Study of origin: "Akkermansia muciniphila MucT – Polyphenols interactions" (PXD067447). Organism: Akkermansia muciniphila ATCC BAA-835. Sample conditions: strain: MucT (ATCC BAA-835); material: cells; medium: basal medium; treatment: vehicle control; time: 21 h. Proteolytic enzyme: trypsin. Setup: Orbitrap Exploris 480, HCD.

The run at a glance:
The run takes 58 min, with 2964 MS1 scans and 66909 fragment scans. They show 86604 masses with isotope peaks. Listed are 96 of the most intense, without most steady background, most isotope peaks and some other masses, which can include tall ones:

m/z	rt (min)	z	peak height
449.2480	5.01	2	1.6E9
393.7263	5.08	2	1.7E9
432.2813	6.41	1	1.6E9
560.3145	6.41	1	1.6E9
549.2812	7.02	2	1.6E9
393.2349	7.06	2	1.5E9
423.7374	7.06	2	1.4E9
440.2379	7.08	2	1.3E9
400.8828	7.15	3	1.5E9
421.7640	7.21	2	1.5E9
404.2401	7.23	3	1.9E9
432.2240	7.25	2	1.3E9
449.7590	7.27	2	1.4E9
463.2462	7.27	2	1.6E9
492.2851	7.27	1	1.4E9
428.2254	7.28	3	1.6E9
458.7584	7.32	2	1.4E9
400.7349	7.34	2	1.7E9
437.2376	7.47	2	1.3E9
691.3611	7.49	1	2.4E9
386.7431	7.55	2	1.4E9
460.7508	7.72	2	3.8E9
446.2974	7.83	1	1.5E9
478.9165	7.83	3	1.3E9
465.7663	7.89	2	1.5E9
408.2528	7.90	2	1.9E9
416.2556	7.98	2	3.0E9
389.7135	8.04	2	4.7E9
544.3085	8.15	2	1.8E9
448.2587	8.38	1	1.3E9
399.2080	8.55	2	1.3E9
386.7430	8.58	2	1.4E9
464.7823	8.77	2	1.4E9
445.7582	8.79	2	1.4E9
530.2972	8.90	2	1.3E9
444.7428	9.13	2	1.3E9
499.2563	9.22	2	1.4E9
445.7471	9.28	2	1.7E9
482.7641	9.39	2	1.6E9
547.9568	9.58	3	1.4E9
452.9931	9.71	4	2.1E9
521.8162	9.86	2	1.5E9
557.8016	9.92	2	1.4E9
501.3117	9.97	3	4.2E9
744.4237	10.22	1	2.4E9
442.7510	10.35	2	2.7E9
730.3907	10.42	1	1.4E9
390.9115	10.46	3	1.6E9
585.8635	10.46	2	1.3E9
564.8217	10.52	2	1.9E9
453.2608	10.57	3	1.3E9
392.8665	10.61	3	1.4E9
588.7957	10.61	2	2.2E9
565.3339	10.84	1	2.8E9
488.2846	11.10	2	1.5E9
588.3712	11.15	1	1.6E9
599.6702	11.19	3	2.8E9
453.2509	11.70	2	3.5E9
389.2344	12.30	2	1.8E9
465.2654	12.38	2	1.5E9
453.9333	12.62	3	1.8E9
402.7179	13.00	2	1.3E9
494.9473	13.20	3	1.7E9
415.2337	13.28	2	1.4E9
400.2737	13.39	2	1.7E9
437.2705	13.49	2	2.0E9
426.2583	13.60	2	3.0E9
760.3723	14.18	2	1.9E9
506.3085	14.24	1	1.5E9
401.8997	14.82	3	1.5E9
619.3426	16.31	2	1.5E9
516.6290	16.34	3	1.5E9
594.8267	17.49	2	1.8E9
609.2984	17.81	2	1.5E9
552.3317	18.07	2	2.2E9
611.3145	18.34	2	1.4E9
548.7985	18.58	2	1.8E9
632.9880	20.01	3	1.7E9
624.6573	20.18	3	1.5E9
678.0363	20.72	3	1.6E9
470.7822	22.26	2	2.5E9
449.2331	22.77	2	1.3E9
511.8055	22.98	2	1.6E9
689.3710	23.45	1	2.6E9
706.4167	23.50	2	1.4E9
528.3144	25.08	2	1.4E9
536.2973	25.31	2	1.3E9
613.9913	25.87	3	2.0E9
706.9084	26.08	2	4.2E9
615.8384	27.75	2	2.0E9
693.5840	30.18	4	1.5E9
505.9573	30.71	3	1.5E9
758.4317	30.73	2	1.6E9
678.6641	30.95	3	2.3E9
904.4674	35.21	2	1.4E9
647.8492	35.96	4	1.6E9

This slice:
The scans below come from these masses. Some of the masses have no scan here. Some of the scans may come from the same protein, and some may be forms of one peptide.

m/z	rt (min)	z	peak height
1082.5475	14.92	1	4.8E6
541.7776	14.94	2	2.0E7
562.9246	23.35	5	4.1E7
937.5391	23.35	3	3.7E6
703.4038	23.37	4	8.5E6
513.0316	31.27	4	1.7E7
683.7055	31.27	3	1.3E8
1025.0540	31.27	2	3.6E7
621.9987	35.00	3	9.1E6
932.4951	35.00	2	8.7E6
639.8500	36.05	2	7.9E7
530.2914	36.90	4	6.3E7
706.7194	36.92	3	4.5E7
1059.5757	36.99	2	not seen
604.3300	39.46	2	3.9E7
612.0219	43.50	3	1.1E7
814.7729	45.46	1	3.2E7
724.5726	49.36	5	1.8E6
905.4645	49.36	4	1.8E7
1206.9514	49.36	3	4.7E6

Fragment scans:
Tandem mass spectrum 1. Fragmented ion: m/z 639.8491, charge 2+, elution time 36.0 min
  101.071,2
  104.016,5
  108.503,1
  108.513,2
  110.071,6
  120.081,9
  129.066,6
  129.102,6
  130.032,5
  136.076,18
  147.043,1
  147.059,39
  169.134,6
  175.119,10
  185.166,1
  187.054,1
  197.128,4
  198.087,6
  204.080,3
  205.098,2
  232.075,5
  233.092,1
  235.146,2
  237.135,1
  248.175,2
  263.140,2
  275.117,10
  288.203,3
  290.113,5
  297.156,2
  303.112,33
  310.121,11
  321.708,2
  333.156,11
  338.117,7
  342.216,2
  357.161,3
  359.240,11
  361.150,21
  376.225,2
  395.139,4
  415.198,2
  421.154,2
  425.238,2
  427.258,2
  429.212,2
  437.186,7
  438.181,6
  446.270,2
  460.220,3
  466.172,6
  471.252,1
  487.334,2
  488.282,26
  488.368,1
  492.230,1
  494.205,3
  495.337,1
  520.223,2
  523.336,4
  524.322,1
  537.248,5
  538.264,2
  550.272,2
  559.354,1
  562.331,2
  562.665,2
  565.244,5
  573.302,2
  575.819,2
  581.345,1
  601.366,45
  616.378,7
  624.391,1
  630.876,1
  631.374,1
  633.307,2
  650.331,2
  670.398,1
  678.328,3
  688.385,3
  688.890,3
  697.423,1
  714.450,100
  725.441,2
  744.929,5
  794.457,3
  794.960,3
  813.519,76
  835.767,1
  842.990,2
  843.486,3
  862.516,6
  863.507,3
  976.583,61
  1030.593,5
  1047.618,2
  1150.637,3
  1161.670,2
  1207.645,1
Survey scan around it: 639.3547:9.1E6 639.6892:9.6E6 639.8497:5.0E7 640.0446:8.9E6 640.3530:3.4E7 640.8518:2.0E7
Ranking:
* AGC(+71.04)YVLIEALR | moderate
Protein: Peptidase M42 family protein (Amuc_0867, B2UQG5), if the peptide is right
Marked peaks:
  175.12 y1
  288.20 y2
  359.24 y3
  488.28 y4
  601.37 y5
  714.45 y6
  813.52 y7
  976.58 y8
  1150.64 y9
  575.82 y9(2+)
  1207.65 y10
  129.07 b2
  303.11 b3
  466.17 b4
  565.24 b5
  678.33 b6
  342.22 y3-NH3
  471.25 y4-NH3
  697.42 y6-NH3
  101.07 a2
  275.12 a3
  438.18 a4
  537.25 a5
  650.33 a6
  204.08 int. GC(+71.04)-CO
  232.08 int. GC(+71.04)
  235.15 int. YV-CO
  263.14 int. YV
  310.12 int. C(+71.04)Y-CO
  338.12 int. C(+71.04)Y
  376.23 int. YVL
  395.14 int. GC(+71.04)Y
  427.26 int. LIEA
  437.19 int. C(+71.04)YV
  494.21 int. GC(+71.04)YV
  550.27 int. C(+71.04)YVL
  136.08 Imm-Y

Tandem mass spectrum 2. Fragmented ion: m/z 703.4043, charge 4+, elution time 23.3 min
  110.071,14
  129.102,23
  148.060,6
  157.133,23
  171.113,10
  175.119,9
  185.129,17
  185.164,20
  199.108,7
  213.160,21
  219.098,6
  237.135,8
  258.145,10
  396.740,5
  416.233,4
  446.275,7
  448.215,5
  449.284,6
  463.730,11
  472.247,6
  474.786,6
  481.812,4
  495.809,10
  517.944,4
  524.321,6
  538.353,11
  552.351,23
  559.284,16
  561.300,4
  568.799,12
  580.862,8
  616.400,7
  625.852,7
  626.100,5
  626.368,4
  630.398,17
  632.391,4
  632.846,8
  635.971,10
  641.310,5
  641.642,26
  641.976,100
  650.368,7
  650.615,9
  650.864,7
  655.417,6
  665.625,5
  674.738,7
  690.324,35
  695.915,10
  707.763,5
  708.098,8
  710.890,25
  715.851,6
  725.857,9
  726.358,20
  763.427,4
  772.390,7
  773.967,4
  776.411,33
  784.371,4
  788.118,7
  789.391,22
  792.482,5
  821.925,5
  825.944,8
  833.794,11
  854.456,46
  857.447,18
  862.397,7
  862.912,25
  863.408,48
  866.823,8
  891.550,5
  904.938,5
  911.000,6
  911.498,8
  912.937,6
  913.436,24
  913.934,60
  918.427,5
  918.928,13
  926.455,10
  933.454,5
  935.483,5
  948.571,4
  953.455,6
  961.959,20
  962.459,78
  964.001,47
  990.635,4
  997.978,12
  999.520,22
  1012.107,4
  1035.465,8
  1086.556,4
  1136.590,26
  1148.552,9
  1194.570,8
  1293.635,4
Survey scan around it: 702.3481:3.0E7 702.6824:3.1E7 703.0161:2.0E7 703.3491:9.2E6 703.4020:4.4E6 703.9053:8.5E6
Ranking:
* VIVHGKKDLIGVMGVKPIHVMSPAER | very strong
Protein: Peptidase M42 family protein (Amuc_0867, B2UQG5)
Marked peaks:
  175.12 y1
  472.25 y4
  559.28 y5
  690.32 y6
  789.39 y7
  926.46 y8
  463.73 y8(2+)
  1136.59 y10
  568.80 y10(2+)
  632.85 y11(2+)
  710.89 y13(2+)
  776.41 y14(2+)
  517.94 y14(3+)
  825.94 y15(2+)
  854.46 y16(2+)
  911.00 y17(2+)
  833.79 y23(3+)
  866.82 y24(3+)
  650.37 y24(4+)
  213.16 b2
  449.28 b4
  495.81 b9(2+)
  552.35 b10(2+)
  580.86 b11(2+)
  630.40 b12(2+)
  695.92 b13(2+)
  773.97 b15(2+)
  674.74 b19(3+)
  707.76 b20(3+)
  616.40 b6-H2O
  185.16 a2
  416.23 int. MGVK
  110.07 Imm-H
  650.62 y24(4+)+i
  650.86 y24(4+)+2i
  708.10 b20(3+)+i
  911.50 y17(2+)+i

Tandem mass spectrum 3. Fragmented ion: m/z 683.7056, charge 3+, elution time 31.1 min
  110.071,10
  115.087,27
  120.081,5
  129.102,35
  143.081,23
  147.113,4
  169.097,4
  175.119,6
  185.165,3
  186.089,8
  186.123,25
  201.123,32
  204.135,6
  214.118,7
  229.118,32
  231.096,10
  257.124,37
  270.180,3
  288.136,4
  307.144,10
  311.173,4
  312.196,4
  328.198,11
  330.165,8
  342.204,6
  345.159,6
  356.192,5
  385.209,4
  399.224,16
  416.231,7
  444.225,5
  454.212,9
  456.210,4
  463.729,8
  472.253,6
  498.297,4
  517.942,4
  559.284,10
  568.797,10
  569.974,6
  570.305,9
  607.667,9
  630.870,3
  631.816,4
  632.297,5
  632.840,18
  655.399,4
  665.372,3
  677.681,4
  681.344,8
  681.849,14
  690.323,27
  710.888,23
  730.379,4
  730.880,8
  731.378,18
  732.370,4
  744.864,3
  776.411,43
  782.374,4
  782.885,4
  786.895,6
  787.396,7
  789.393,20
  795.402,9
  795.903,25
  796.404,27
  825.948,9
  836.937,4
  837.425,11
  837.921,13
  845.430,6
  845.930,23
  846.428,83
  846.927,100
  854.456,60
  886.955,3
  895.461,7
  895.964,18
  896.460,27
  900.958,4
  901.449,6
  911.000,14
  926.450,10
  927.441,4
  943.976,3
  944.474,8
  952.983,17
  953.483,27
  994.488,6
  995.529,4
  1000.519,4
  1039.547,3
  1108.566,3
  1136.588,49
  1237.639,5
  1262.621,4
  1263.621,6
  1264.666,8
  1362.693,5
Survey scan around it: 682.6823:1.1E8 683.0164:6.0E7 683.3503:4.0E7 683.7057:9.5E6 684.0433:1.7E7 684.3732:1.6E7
Against scan 2, the neutral mass is about 761.49 Da lighter. Shared peaks include that scan's y10, y10(2+), y11(2+), y13(2+), y14(2+), y15(2+), y16(2+) and y17(2+).
Ranking:
* DLIGVMGVKPIHVMSPAER | very strong
Protein: Peptidase M42 family protein (Amuc_0867, B2UQG5)
Marked peaks:
  175.12 y1
  472.25 y4
  559.28 y5
  690.32 y6
  789.39 y7
  926.45 y8
  463.73 y8(2+)
  1136.59 y10
  568.80 y10(2+)
  632.84 y11(2+)
  710.89 y13(2+)
  776.41 y14(2+)
  825.95 y15(2+)
  854.46 y16(2+)
  569.97 y16(3+)
  911.00 y17(2+)
  607.67 y17(3+)
  229.12 b2
  342.20 b3
  399.22 b4
  498.30 b5
  201.12 a2
  270.18 int. IGV
  288.14 int. GVM
  345.16 int. GVMG
  416.23 int. MGVK
  110.07 Imm-H
  570.31 y16(3+)+i
Further peaks fit a co-eluting peptide: AANVTEVVFDRGGFKFCGK, 3+, precursor 682.35. Ions: b2 143.08, y1 147.11, y2 204.14, b3 257.12, y3 307.14, b4 356.19, y4 454.21

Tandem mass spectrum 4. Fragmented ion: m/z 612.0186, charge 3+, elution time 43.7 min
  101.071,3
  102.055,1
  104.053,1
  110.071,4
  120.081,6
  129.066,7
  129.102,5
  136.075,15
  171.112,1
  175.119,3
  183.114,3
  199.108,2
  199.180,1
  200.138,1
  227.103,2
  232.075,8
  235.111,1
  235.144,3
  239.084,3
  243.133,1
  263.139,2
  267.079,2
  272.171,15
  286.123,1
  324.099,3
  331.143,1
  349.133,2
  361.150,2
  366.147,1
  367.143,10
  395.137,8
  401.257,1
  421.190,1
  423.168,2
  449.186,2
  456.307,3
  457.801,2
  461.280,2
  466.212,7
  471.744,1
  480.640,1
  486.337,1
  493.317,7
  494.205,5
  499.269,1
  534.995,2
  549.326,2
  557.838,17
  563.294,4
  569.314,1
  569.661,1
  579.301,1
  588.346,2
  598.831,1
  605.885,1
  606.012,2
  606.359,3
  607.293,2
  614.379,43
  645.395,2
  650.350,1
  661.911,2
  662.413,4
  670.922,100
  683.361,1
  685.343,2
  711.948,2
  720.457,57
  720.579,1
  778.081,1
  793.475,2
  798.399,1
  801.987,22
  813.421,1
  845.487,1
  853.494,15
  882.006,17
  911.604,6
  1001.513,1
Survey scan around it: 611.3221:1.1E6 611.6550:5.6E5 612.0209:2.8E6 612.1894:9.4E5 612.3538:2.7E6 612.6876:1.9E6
Ranking:
* AGCYVLIEALRAIKASR | very strong
Protein: Peptidase M42 family protein (Amuc_0867, B2UQG5)
Marked peaks:
  175.12 y1
  461.28 y4
  401.26 y7(2+)
  457.80 y8(2+)
  493.32 y9(2+)
  557.84 y10(2+)
  614.38 y11(2+)
  670.92 y12(2+)
  720.46 y13(2+)
  801.99 y14(2+)
  535.00 y14(3+)
  853.49 y15(2+)
  882.01 y16(2+)
  129.07 b2
  232.08 b3
  395.14 b4
  494.21 b5
  607.29 b6
  549.33 y10-NH3(2+)
  661.91 y12-H2O(2+)
  662.41 y12-NH3(2+)
  711.95 y13-NH3(2+)
  793.48 y14-NH3(2+)
  101.07 a2
  367.14 a4
  466.21 a5
  606.01 p-H2O(3+)
  200.14 int. KA
  235.14 int. YV-CO
  239.08 int. CY-CO
  243.13 int. IE
  263.14 int. YV
  267.08 int. CY
  324.10 int. GCY
  366.15 int. CYV
  423.17 int. GCYV
  102.06 Imm-E
  136.08 Imm-Y

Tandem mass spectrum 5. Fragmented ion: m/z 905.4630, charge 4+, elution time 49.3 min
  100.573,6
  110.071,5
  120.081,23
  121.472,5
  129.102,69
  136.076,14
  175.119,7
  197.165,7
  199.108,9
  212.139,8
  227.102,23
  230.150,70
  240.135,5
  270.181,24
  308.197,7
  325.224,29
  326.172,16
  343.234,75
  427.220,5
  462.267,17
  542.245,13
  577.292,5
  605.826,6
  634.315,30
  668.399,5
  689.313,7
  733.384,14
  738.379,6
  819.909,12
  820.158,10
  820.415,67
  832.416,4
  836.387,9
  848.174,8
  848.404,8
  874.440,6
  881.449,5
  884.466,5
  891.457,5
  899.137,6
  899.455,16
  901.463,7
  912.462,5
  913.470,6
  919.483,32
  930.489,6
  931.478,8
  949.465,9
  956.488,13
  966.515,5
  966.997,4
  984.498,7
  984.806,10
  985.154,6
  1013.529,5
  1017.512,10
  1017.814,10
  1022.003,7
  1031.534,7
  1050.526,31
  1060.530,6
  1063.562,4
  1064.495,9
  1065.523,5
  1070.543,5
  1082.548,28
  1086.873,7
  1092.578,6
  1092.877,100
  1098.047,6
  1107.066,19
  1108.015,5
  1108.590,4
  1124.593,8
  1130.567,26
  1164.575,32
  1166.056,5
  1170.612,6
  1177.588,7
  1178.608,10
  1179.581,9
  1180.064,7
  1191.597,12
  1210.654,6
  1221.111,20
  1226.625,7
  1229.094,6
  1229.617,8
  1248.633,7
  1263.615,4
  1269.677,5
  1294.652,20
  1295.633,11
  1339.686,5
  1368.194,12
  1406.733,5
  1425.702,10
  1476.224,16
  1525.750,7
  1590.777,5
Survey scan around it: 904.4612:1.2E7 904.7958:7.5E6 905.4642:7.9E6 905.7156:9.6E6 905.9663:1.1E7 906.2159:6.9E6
Ranking:
* TKLPEVTDFFIDLGMSKEEVEKYVSVGDSVTR | very strong
Protein: Peptidase M42 family protein (Amuc_0867, B2UQG5)
Marked peaks:
  175.12 y1
  462.27 y4
  577.29 y5
  634.32 y6
  733.38 y7
  820.42 y8
  919.48 y9
  1082.55 y10
  1210.65 y11
  605.83 y11(2+)
  1339.69 y12
  956.49 y17(2+)
  1022.00 y18(2+)
  1050.53 y19(2+)
  1107.07 y20(2+)
  738.38 y20(3+)
  1164.58 y21(2+)
  1221.11 y22(2+)
  1294.65 y23(2+)
  1368.19 y24(2+)
  912.46 y24(3+)
  1425.70 y25(2+)
  1476.22 y26(2+)
  984.50 y26(3+)
  1525.75 y27(2+)
  1017.51 y27(3+)
  1060.53 y28(3+)
  1092.88 y29(3+)
  819.91 y29(4+)
  1130.57 y30(3+)
  848.17 y30(4+)
  230.15 b2
  343.23 b3
  668.40 b6
  884.47 b8
  1031.53 b9
  1178.61 b10
  1406.73 b12
  901.46 y9-H2O
  1065.52 y10-NH3
  1098.05 y20-H2O(2+)
  212.14 b2-H2O
  325.22 b3-H2O
  1013.53 b9-H2O
  199.11 int. PE-CO
  227.10 int. PE
  326.17 int. PEV
  427.22 int. PEVT
  542.25 int. PEVTD
  689.31 int. PEVTDF
  120.08 Imm-F
  136.08 Imm-Y
  820.16 y29(4+)+i

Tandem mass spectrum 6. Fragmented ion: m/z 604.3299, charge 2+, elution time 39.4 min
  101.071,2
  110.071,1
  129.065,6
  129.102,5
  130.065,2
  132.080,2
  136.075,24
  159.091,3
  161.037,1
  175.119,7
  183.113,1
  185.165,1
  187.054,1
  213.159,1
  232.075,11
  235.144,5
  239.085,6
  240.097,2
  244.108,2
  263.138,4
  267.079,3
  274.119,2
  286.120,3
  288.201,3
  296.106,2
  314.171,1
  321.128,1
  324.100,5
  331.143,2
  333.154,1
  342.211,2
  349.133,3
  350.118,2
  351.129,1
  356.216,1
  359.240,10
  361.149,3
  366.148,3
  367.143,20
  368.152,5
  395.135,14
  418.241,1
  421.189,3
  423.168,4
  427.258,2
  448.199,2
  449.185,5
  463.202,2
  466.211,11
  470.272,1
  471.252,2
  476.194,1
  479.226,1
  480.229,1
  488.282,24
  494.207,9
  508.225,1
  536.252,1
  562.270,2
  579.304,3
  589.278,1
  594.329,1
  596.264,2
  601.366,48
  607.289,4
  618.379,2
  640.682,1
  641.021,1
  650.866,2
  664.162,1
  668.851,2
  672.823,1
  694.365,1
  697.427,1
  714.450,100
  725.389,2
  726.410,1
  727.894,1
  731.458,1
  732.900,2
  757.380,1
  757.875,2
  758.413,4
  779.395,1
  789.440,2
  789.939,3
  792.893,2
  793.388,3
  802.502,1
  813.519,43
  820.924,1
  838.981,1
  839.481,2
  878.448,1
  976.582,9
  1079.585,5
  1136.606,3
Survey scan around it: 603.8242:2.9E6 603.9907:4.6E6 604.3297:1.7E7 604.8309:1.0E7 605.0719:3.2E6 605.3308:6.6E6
Compared with scan 4, the neutral mass is about 626.39 Da lighter. Recurring here: scan 4's b2, b3, b4, b5, b6 and y1.
Ranking:
* AGCYVLIEALR | very strong
Protein: Peptidase M42 family protein (Amuc_0867, B2UQG5)
Marked peaks:
  175.12 y1
  288.20 y2
  359.24 y3
  488.28 y4
  601.37 y5
  714.45 y6
  813.52 y7
  976.58 y8
  1079.59 y9
  1136.61 y10
  129.07 b2
  232.08 b3
  395.14 b4
  494.21 b5
  607.29 b6
  342.21 y3-NH3
  470.27 y4-H2O
  471.25 y4-NH3
  697.43 y6-NH3
  476.19 b5-H2O
  589.28 b6-H2O
  101.07 a2
  367.14 a4
  466.21 a5
  161.04 int. GC
  185.17 int. VL-CO
  213.16 int. VL
  235.14 int. YV-CO
  239.09 int. CY-CO
  263.14 int. YV
  267.08 int. CY
  314.17 int. IEA
  324.10 int. GCY
  356.22 int. LIE
  366.15 int. CYV
  423.17 int. GCYV
  427.26 int. LIEA
  136.08 Imm-Y

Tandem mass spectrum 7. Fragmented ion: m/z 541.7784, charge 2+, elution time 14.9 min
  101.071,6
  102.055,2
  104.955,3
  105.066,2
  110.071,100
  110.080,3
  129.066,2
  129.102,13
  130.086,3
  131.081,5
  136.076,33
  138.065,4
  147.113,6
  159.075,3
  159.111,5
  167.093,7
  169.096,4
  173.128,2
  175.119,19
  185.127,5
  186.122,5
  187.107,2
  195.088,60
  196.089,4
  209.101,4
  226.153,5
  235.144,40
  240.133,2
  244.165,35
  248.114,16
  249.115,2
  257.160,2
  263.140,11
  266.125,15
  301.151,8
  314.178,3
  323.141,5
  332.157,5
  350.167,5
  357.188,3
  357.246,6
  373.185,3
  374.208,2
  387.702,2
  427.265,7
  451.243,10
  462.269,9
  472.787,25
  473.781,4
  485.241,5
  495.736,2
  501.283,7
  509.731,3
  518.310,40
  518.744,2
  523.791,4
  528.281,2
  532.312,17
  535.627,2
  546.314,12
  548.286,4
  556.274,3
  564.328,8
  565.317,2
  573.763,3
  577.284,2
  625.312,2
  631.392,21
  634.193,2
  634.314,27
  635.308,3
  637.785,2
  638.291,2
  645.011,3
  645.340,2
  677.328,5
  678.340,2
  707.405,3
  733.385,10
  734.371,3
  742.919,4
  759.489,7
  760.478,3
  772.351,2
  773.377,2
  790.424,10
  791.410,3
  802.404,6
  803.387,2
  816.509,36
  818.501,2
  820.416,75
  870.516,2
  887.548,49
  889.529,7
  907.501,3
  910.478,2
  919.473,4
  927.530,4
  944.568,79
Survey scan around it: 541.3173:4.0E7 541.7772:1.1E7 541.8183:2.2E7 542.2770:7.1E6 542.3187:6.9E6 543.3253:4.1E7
Compared with scan 5, the neutral mass is about 2536.28 Da lighter. The peaks in common include that scan's y1, y4, y5, y6, y7, y8 and y9.
Ranking:
* YVSVGDSVTR | very strong
Protein: Peptidase M42 family protein (Amuc_0867, B2UQG5)
Marked peaks:
  175.12 y1
  462.27 y4
  577.28 y5
  634.31 y6
  733.39 y7
  820.42 y8
  919.47 y9
  263.14 b2
  350.17 b3
  802.40 y8-H2O
  803.39 y8-NH3
  451.24 y9-H2O(2+)
  332.16 b3-H2O
  235.14 a2
  136.08 Imm-Y
Further peaks fit a co-eluting peptide: HGAGKIPFVR, 2+, precursor 541.32. Ions: b2 195.09, b3 266.13, y4 518.31, b6 564.33, y5 631.39, y6 759.49, y7 816.51, y8 887.55, y9 944.57

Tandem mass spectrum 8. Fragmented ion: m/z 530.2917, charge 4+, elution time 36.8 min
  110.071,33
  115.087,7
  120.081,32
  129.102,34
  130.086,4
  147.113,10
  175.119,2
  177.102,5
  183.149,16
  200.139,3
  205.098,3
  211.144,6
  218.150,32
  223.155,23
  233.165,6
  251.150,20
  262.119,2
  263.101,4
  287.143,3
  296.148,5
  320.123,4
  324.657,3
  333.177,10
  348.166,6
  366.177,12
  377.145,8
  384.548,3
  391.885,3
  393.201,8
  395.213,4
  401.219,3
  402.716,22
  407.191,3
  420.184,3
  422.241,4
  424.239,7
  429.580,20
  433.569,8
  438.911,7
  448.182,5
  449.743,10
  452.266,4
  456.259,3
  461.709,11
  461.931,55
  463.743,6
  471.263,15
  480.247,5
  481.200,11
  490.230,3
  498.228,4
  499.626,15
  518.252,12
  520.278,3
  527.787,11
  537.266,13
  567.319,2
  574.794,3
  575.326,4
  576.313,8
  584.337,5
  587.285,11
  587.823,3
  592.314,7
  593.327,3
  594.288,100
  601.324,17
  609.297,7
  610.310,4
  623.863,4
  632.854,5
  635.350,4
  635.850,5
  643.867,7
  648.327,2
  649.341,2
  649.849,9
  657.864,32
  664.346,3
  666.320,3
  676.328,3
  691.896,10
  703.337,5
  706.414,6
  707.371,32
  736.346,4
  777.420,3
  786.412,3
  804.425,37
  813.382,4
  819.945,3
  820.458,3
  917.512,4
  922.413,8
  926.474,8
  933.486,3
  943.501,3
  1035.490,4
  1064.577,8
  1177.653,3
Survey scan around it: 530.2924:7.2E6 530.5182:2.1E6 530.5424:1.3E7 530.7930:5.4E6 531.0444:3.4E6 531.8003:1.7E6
Ranking:
* HIDDKGFIKFLPLGGFDAK | very strong
Protein: Peptidase M42 family protein (Amuc_0867, B2UQG5)
Marked peaks:
  147.11 y1
  218.15 y2
  333.18 y3
  480.25 y4
  537.27 y5
  594.29 y6
  707.37 y7
  804.43 y8
  402.72 y8(2+)
  917.51 y9
  1064.58 y10
  251.15 b2
  366.18 b3
  481.20 b4
  609.30 b5
  666.32 b6
  813.38 b7
  926.47 b8
  463.74 b8(2+)
  527.79 b9(2+)
  601.32 b10(2+)
  401.22 b10(3+)
  657.86 b11(2+)
  438.91 b11(3+)
  471.26 b12(3+)
  129.10 y1-H2O
  130.09 y1-NH3
  200.14 y2-H2O
  786.41 y8-H2O
  348.17 b3-H2O
  296.15 b5-H2O(2+)
  324.66 b6-H2O(2+)
  592.31 b10-H2O(2+)
  223.16 a2
  177.10 int. GF-CO
  183.15 int. LP-CO
  205.10 int. GF
  211.14 int. LP
  262.12 int. GGF
  263.10 int. FD
  320.12 int. GFD
  377.15 int. GGFD
  587.29 int. PLGGFD
  110.07 Imm-H
  120.08 Imm-F

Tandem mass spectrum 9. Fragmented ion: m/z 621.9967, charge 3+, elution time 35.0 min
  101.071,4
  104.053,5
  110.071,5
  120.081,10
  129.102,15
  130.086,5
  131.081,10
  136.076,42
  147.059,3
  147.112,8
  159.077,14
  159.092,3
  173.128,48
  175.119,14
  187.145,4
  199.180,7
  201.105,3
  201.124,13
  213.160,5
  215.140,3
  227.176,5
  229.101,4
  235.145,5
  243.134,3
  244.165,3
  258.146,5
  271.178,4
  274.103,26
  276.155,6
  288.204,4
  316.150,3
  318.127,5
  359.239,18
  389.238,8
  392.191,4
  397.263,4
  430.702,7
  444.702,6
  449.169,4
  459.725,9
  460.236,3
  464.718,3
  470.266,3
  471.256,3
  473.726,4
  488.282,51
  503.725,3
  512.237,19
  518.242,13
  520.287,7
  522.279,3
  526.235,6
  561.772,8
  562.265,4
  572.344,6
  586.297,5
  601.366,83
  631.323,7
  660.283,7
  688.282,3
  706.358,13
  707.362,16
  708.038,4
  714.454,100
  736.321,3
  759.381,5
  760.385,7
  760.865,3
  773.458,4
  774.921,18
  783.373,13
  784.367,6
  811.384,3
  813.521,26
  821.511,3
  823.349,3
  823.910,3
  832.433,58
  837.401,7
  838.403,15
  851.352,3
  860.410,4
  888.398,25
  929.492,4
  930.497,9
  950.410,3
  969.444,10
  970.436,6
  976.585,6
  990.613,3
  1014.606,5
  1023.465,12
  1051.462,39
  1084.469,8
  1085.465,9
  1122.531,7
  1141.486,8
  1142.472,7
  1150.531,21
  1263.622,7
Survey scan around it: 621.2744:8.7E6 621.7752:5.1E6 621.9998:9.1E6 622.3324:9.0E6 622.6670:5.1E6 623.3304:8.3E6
Compared with scan 6, the neutral mass is about 656.32 Da heavier. Recurring here: scan 6's y1, y2, y3, y4, y5, y6, y7 and y8. Shifted by that mass: scan 6's b3 to 888.40 (b8 here), b4 to 1051.46 (b9 here), b5 to 1150.53 (b10 here), b6 to 1263.62 (b11 here).
Ranking:
* SLDNRAGC(+71.04)YVLIEALR | moderate
Protein: Peptidase M42 family protein (Amuc_0867, B2UQG5), if the peptide is right
Marked peaks:
  175.12 y1
  288.20 y2
  359.24 y3
  488.28 y4
  601.37 y5
  714.45 y6
  813.52 y7
  976.59 y8
  774.92 y13(2+)
  832.43 y14(2+)
  201.12 b2
  316.15 b3
  586.30 b5
  888.40 b8
  444.70 b8(2+)
  1051.46 b9
  526.24 b9(2+)
  1150.53 b10
  1263.62 b11
  271.18 y2-NH3
  470.27 y4-H2O
  471.26 y4-NH3
  823.91 y14-NH3(2+)
  173.13 a2
  860.41 a8
  1023.47 a9
  1122.53 a10
  199.18 int. LI-CO
  213.16 int. VL
  215.14 int. IE-CO
  227.18 int. LI
  243.13 int. IE
  136.08 Imm-Y

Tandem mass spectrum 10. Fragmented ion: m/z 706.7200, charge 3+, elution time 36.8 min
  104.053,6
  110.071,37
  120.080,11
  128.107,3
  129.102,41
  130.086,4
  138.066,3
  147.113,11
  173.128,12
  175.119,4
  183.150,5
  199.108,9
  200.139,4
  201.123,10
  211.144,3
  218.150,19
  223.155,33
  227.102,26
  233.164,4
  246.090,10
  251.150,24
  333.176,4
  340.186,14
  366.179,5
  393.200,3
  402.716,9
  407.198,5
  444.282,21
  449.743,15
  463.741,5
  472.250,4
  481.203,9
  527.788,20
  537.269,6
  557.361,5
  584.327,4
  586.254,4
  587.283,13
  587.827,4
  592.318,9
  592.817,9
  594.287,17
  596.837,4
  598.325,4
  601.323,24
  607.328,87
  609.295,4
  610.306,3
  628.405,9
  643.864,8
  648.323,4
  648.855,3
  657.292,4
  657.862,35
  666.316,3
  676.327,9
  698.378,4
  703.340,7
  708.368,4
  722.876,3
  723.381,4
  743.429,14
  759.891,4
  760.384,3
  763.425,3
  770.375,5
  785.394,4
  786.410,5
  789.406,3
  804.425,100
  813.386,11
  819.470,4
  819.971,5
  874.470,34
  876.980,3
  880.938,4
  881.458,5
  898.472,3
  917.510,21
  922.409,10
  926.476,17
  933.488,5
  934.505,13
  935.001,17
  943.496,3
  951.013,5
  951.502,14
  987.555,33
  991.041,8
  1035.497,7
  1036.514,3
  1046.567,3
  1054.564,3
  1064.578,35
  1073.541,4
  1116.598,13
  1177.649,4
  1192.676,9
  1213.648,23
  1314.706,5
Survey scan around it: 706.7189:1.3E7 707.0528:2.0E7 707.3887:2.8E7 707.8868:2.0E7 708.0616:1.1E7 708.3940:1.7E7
Same neutral mass as scan 8, in a different charge state and at about the same time. The peaks in common include that scan's y2, y3, y5, y6, y8, y8(2+), y9 and y10.
Ranking:
* HIDDKGFIKFLPLGGFDAK | very strong
Protein: Peptidase M42 family protein (Amuc_0867, B2UQG5)
Marked peaks:
  147.11 y1
  218.15 y2
  333.18 y3
  537.27 y5
  594.29 y6
  804.43 y8
  402.72 y8(2+)
  917.51 y9
  1064.58 y10
  1192.68 y11
  596.84 y11(2+)
  819.47 y15(2+)
  876.98 y16(2+)
  934.51 y17(2+)
  991.04 y18(2+)
  251.15 b2
  366.18 b3
  481.20 b4
  609.30 b5
  666.32 b6
  813.39 b7
  407.20 b7(2+)
  926.48 b8
  463.74 b8(2+)
  1054.56 b9
  527.79 b9(2+)
  601.32 b10(2+)
  1314.71 b11
  657.86 b11(2+)
  951.01 b17(2+)
  129.10 y1-H2O
  130.09 y1-NH3
  200.14 y2-H2O
  201.12 y2-NH3
  786.41 y8-H2O
  1046.57 y10-H2O
  587.83 y11-H2O(2+)
  592.32 b10-H2O(2+)
  592.82 b10-NH3(2+)
  648.86 b11-H2O(2+)
  223.16 a2
  785.39 a7
  898.47 a8
  183.15 int. LP-CO
  211.14 int. LP
  587.28 int. PLGGFD
  110.07 Imm-H
  120.08 Imm-F
  819.97 y15(2+)+i
  935.00 y17(2+)+i
Further peaks fit a co-eluting peptide: VTPEIMDALPSLK, 2+, precursor 707.39. Ions: y4 444.28, y5 557.36, y6 628.41, y7 743.43, y8 874.47, y9 987.56, y10 1116.60, y11 1213.65

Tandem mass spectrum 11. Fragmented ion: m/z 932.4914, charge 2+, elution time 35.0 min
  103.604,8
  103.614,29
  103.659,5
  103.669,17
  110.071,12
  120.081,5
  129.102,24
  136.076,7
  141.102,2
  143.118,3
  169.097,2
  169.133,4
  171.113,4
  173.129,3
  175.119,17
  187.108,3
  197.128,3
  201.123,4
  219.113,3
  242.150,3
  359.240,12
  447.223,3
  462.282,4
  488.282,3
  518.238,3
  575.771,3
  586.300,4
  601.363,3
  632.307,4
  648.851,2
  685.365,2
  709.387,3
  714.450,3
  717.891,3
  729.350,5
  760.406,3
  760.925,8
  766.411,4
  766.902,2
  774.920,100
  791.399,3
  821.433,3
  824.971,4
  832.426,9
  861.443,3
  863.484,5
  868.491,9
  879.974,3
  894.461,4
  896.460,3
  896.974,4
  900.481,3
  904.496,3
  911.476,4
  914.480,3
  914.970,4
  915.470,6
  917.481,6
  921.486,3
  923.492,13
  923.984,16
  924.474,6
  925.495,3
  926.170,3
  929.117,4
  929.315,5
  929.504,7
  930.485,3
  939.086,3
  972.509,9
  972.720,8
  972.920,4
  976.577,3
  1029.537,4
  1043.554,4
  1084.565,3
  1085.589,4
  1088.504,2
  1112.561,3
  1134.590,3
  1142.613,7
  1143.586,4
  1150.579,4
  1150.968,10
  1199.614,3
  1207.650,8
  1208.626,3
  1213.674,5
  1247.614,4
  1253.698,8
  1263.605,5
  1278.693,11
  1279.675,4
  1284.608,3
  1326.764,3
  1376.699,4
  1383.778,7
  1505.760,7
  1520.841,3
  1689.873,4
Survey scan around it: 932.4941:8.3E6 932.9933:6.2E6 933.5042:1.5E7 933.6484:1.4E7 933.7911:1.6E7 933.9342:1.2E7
Compared with scan 6, the neutral mass is about 656.32 Da heavier. The peaks in common include scan 6's y1, y3, y4, y5, y6 and y8. Moved by the same mass: scan 6's b6 to 1263.61 (b11 here).
Ranking:
* SLDNRAGC(+71.04)YVLIEALR | moderate
Protein: Peptidase M42 family protein (Amuc_0867, B2UQG5), if the peptide is right
Marked peaks:
  175.12 y1
  359.24 y3
  488.28 y4
  601.36 y5
  714.45 y6
  976.58 y8
  1207.65 y10
  1278.69 y11
  717.89 y12(2+)
  774.92 y13(2+)
  832.43 y14(2+)
  201.12 b2
  586.30 b5
  575.77 b10(2+)
  1263.61 b11
  632.31 b11(2+)
  1376.70 b12
  1505.76 b13
  1689.87 b15
  709.39 y12-NH3(2+)
  766.41 y13-NH3(2+)
  879.97 y15-H2O(2+)
  173.13 a2
  923.49 p-H2O(2+)
  923.98 p-NH3(2+)
  136.08 Imm-Y

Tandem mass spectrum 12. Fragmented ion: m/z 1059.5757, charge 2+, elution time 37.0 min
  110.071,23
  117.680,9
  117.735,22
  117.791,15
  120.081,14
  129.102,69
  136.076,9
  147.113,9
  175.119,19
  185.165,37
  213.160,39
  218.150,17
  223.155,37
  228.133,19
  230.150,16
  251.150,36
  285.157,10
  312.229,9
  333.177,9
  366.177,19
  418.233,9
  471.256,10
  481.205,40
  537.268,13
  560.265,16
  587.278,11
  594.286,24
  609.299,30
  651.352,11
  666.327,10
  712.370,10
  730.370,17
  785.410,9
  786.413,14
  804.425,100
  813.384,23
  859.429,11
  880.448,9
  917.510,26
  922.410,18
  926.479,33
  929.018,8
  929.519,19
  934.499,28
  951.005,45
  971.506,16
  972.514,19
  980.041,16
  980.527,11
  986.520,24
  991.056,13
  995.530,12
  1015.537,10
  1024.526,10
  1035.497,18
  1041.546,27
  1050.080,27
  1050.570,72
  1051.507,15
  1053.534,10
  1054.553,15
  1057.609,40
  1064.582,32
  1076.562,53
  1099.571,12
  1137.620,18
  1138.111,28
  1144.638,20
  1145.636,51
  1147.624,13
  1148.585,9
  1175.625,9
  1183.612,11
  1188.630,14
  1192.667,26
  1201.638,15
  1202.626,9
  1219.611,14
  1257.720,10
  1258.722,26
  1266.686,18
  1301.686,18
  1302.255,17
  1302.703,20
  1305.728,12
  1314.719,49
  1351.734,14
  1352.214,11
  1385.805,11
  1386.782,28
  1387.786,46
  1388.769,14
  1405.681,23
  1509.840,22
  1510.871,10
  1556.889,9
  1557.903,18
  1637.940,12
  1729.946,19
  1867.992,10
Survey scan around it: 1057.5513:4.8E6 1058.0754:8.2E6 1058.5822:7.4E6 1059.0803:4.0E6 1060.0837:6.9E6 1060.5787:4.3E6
Same neutral mass as scan 8, in a different charge state and at about the same time. Shared peaks include that scan's y1, y2, y3, y5, y6, y8, y9 and y10.
Ranking:
* HIDDKGFIKFLPLGGFDAK | very strong
Protein: Peptidase M42 family protein (Amuc_0867, B2UQG5)
Marked peaks:
  147.11 y1
  218.15 y2
  333.18 y3
  537.27 y5
  594.29 y6
  804.43 y8
  917.51 y9
  1064.58 y10
  1192.67 y11
  1509.84 y14
  1637.94 y15
  1867.99 y17
  934.50 y17(2+)
  251.15 b2
  366.18 b3
  481.21 b4
  609.30 b5
  666.33 b6
  813.38 b7
  926.48 b8
  1201.64 b10
  1314.72 b11
  951.01 b17(2+)
  986.52 b18(2+)
  129.10 y1-H2O
  786.41 y8-H2O
  223.16 a2
  1050.57 p-H2O(2+)
  228.13 int. LGG
  587.28 int. PLGGFD
  110.07 Imm-H
  120.08 Imm-F
Further peaks fit a co-eluting peptide: SATKGDGIQLSPPVIFSLER, 2+, precursor 1058.08. Ions: y1 175.12, b6 560.27, b8 730.37, y9 1057.61, y10 1144.64, y11 1257.72

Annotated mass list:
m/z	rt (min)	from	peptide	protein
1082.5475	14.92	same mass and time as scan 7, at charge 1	YVSVGDSVTR	Peptidase M42 family protein (B2UQG5)
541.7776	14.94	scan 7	YVSVGDSVTR	Peptidase M42 family protein (B2UQG5)
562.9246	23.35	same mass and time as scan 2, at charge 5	VIVHGKKDLIGVMGVKPIHVMSPAER	Peptidase M42 family protein (B2UQG5)
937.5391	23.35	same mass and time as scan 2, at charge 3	VIVHGKKDLIGVMGVKPIHVMSPAER	Peptidase M42 family protein (B2UQG5)
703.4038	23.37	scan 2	VIVHGKKDLIGVMGVKPIHVMSPAER	Peptidase M42 family protein (B2UQG5)
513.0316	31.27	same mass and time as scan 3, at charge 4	DLIGVMGVKPIHVMSPAER	Peptidase M42 family protein (B2UQG5)
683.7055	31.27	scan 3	DLIGVMGVKPIHVMSPAER	Peptidase M42 family protein (B2UQG5)
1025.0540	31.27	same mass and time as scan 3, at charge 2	DLIGVMGVKPIHVMSPAER	Peptidase M42 family protein (B2UQG5)
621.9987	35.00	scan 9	SLDNRAGC(+71.04)YVLIEALR (uncertain)	Peptidase M42 family protein (B2UQG5), if the peptide is right
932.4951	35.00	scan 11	SLDNRAGC(+71.04)YVLIEALR (uncertain)	Peptidase M42 family protein (B2UQG5), if the peptide is right
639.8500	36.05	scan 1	AGC(+71.04)YVLIEALR (uncertain)	Peptidase M42 family protein (B2UQG5), if the peptide is right
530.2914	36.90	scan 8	HIDDKGFIKFLPLGGFDAK	Peptidase M42 family protein (B2UQG5)
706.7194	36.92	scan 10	HIDDKGFIKFLPLGGFDAK	Peptidase M42 family protein (B2UQG5)
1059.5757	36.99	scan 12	HIDDKGFIKFLPLGGFDAK	Peptidase M42 family protein (B2UQG5)
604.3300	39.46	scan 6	AGCYVLIEALR	Peptidase M42 family protein (B2UQG5)
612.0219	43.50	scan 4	AGCYVLIEALRAIKASR	Peptidase M42 family protein (B2UQG5)
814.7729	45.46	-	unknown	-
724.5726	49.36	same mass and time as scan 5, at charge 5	TKLPEVTDFFIDLGMSKEEVEKYVSVGDSVTR	Peptidase M42 family protein (B2UQG5)
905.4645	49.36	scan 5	TKLPEVTDFFIDLGMSKEEVEKYVSVGDSVTR	Peptidase M42 family protein (B2UQG5)
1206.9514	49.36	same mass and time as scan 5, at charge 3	TKLPEVTDFFIDLGMSKEEVEKYVSVGDSVTR	Peptidase M42 family protein (B2UQG5)

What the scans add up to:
- Scans 2, 3, 4, 5, 6, 7, 8, 10 and 12: 7 peptides of Peptidase M42 family protein (Amuc_0867, B2UQG5). These scans cover residues 73-91, 98-155 and 175-191 of its 382 residues. Scans 1, 9 and 11 may belong here too.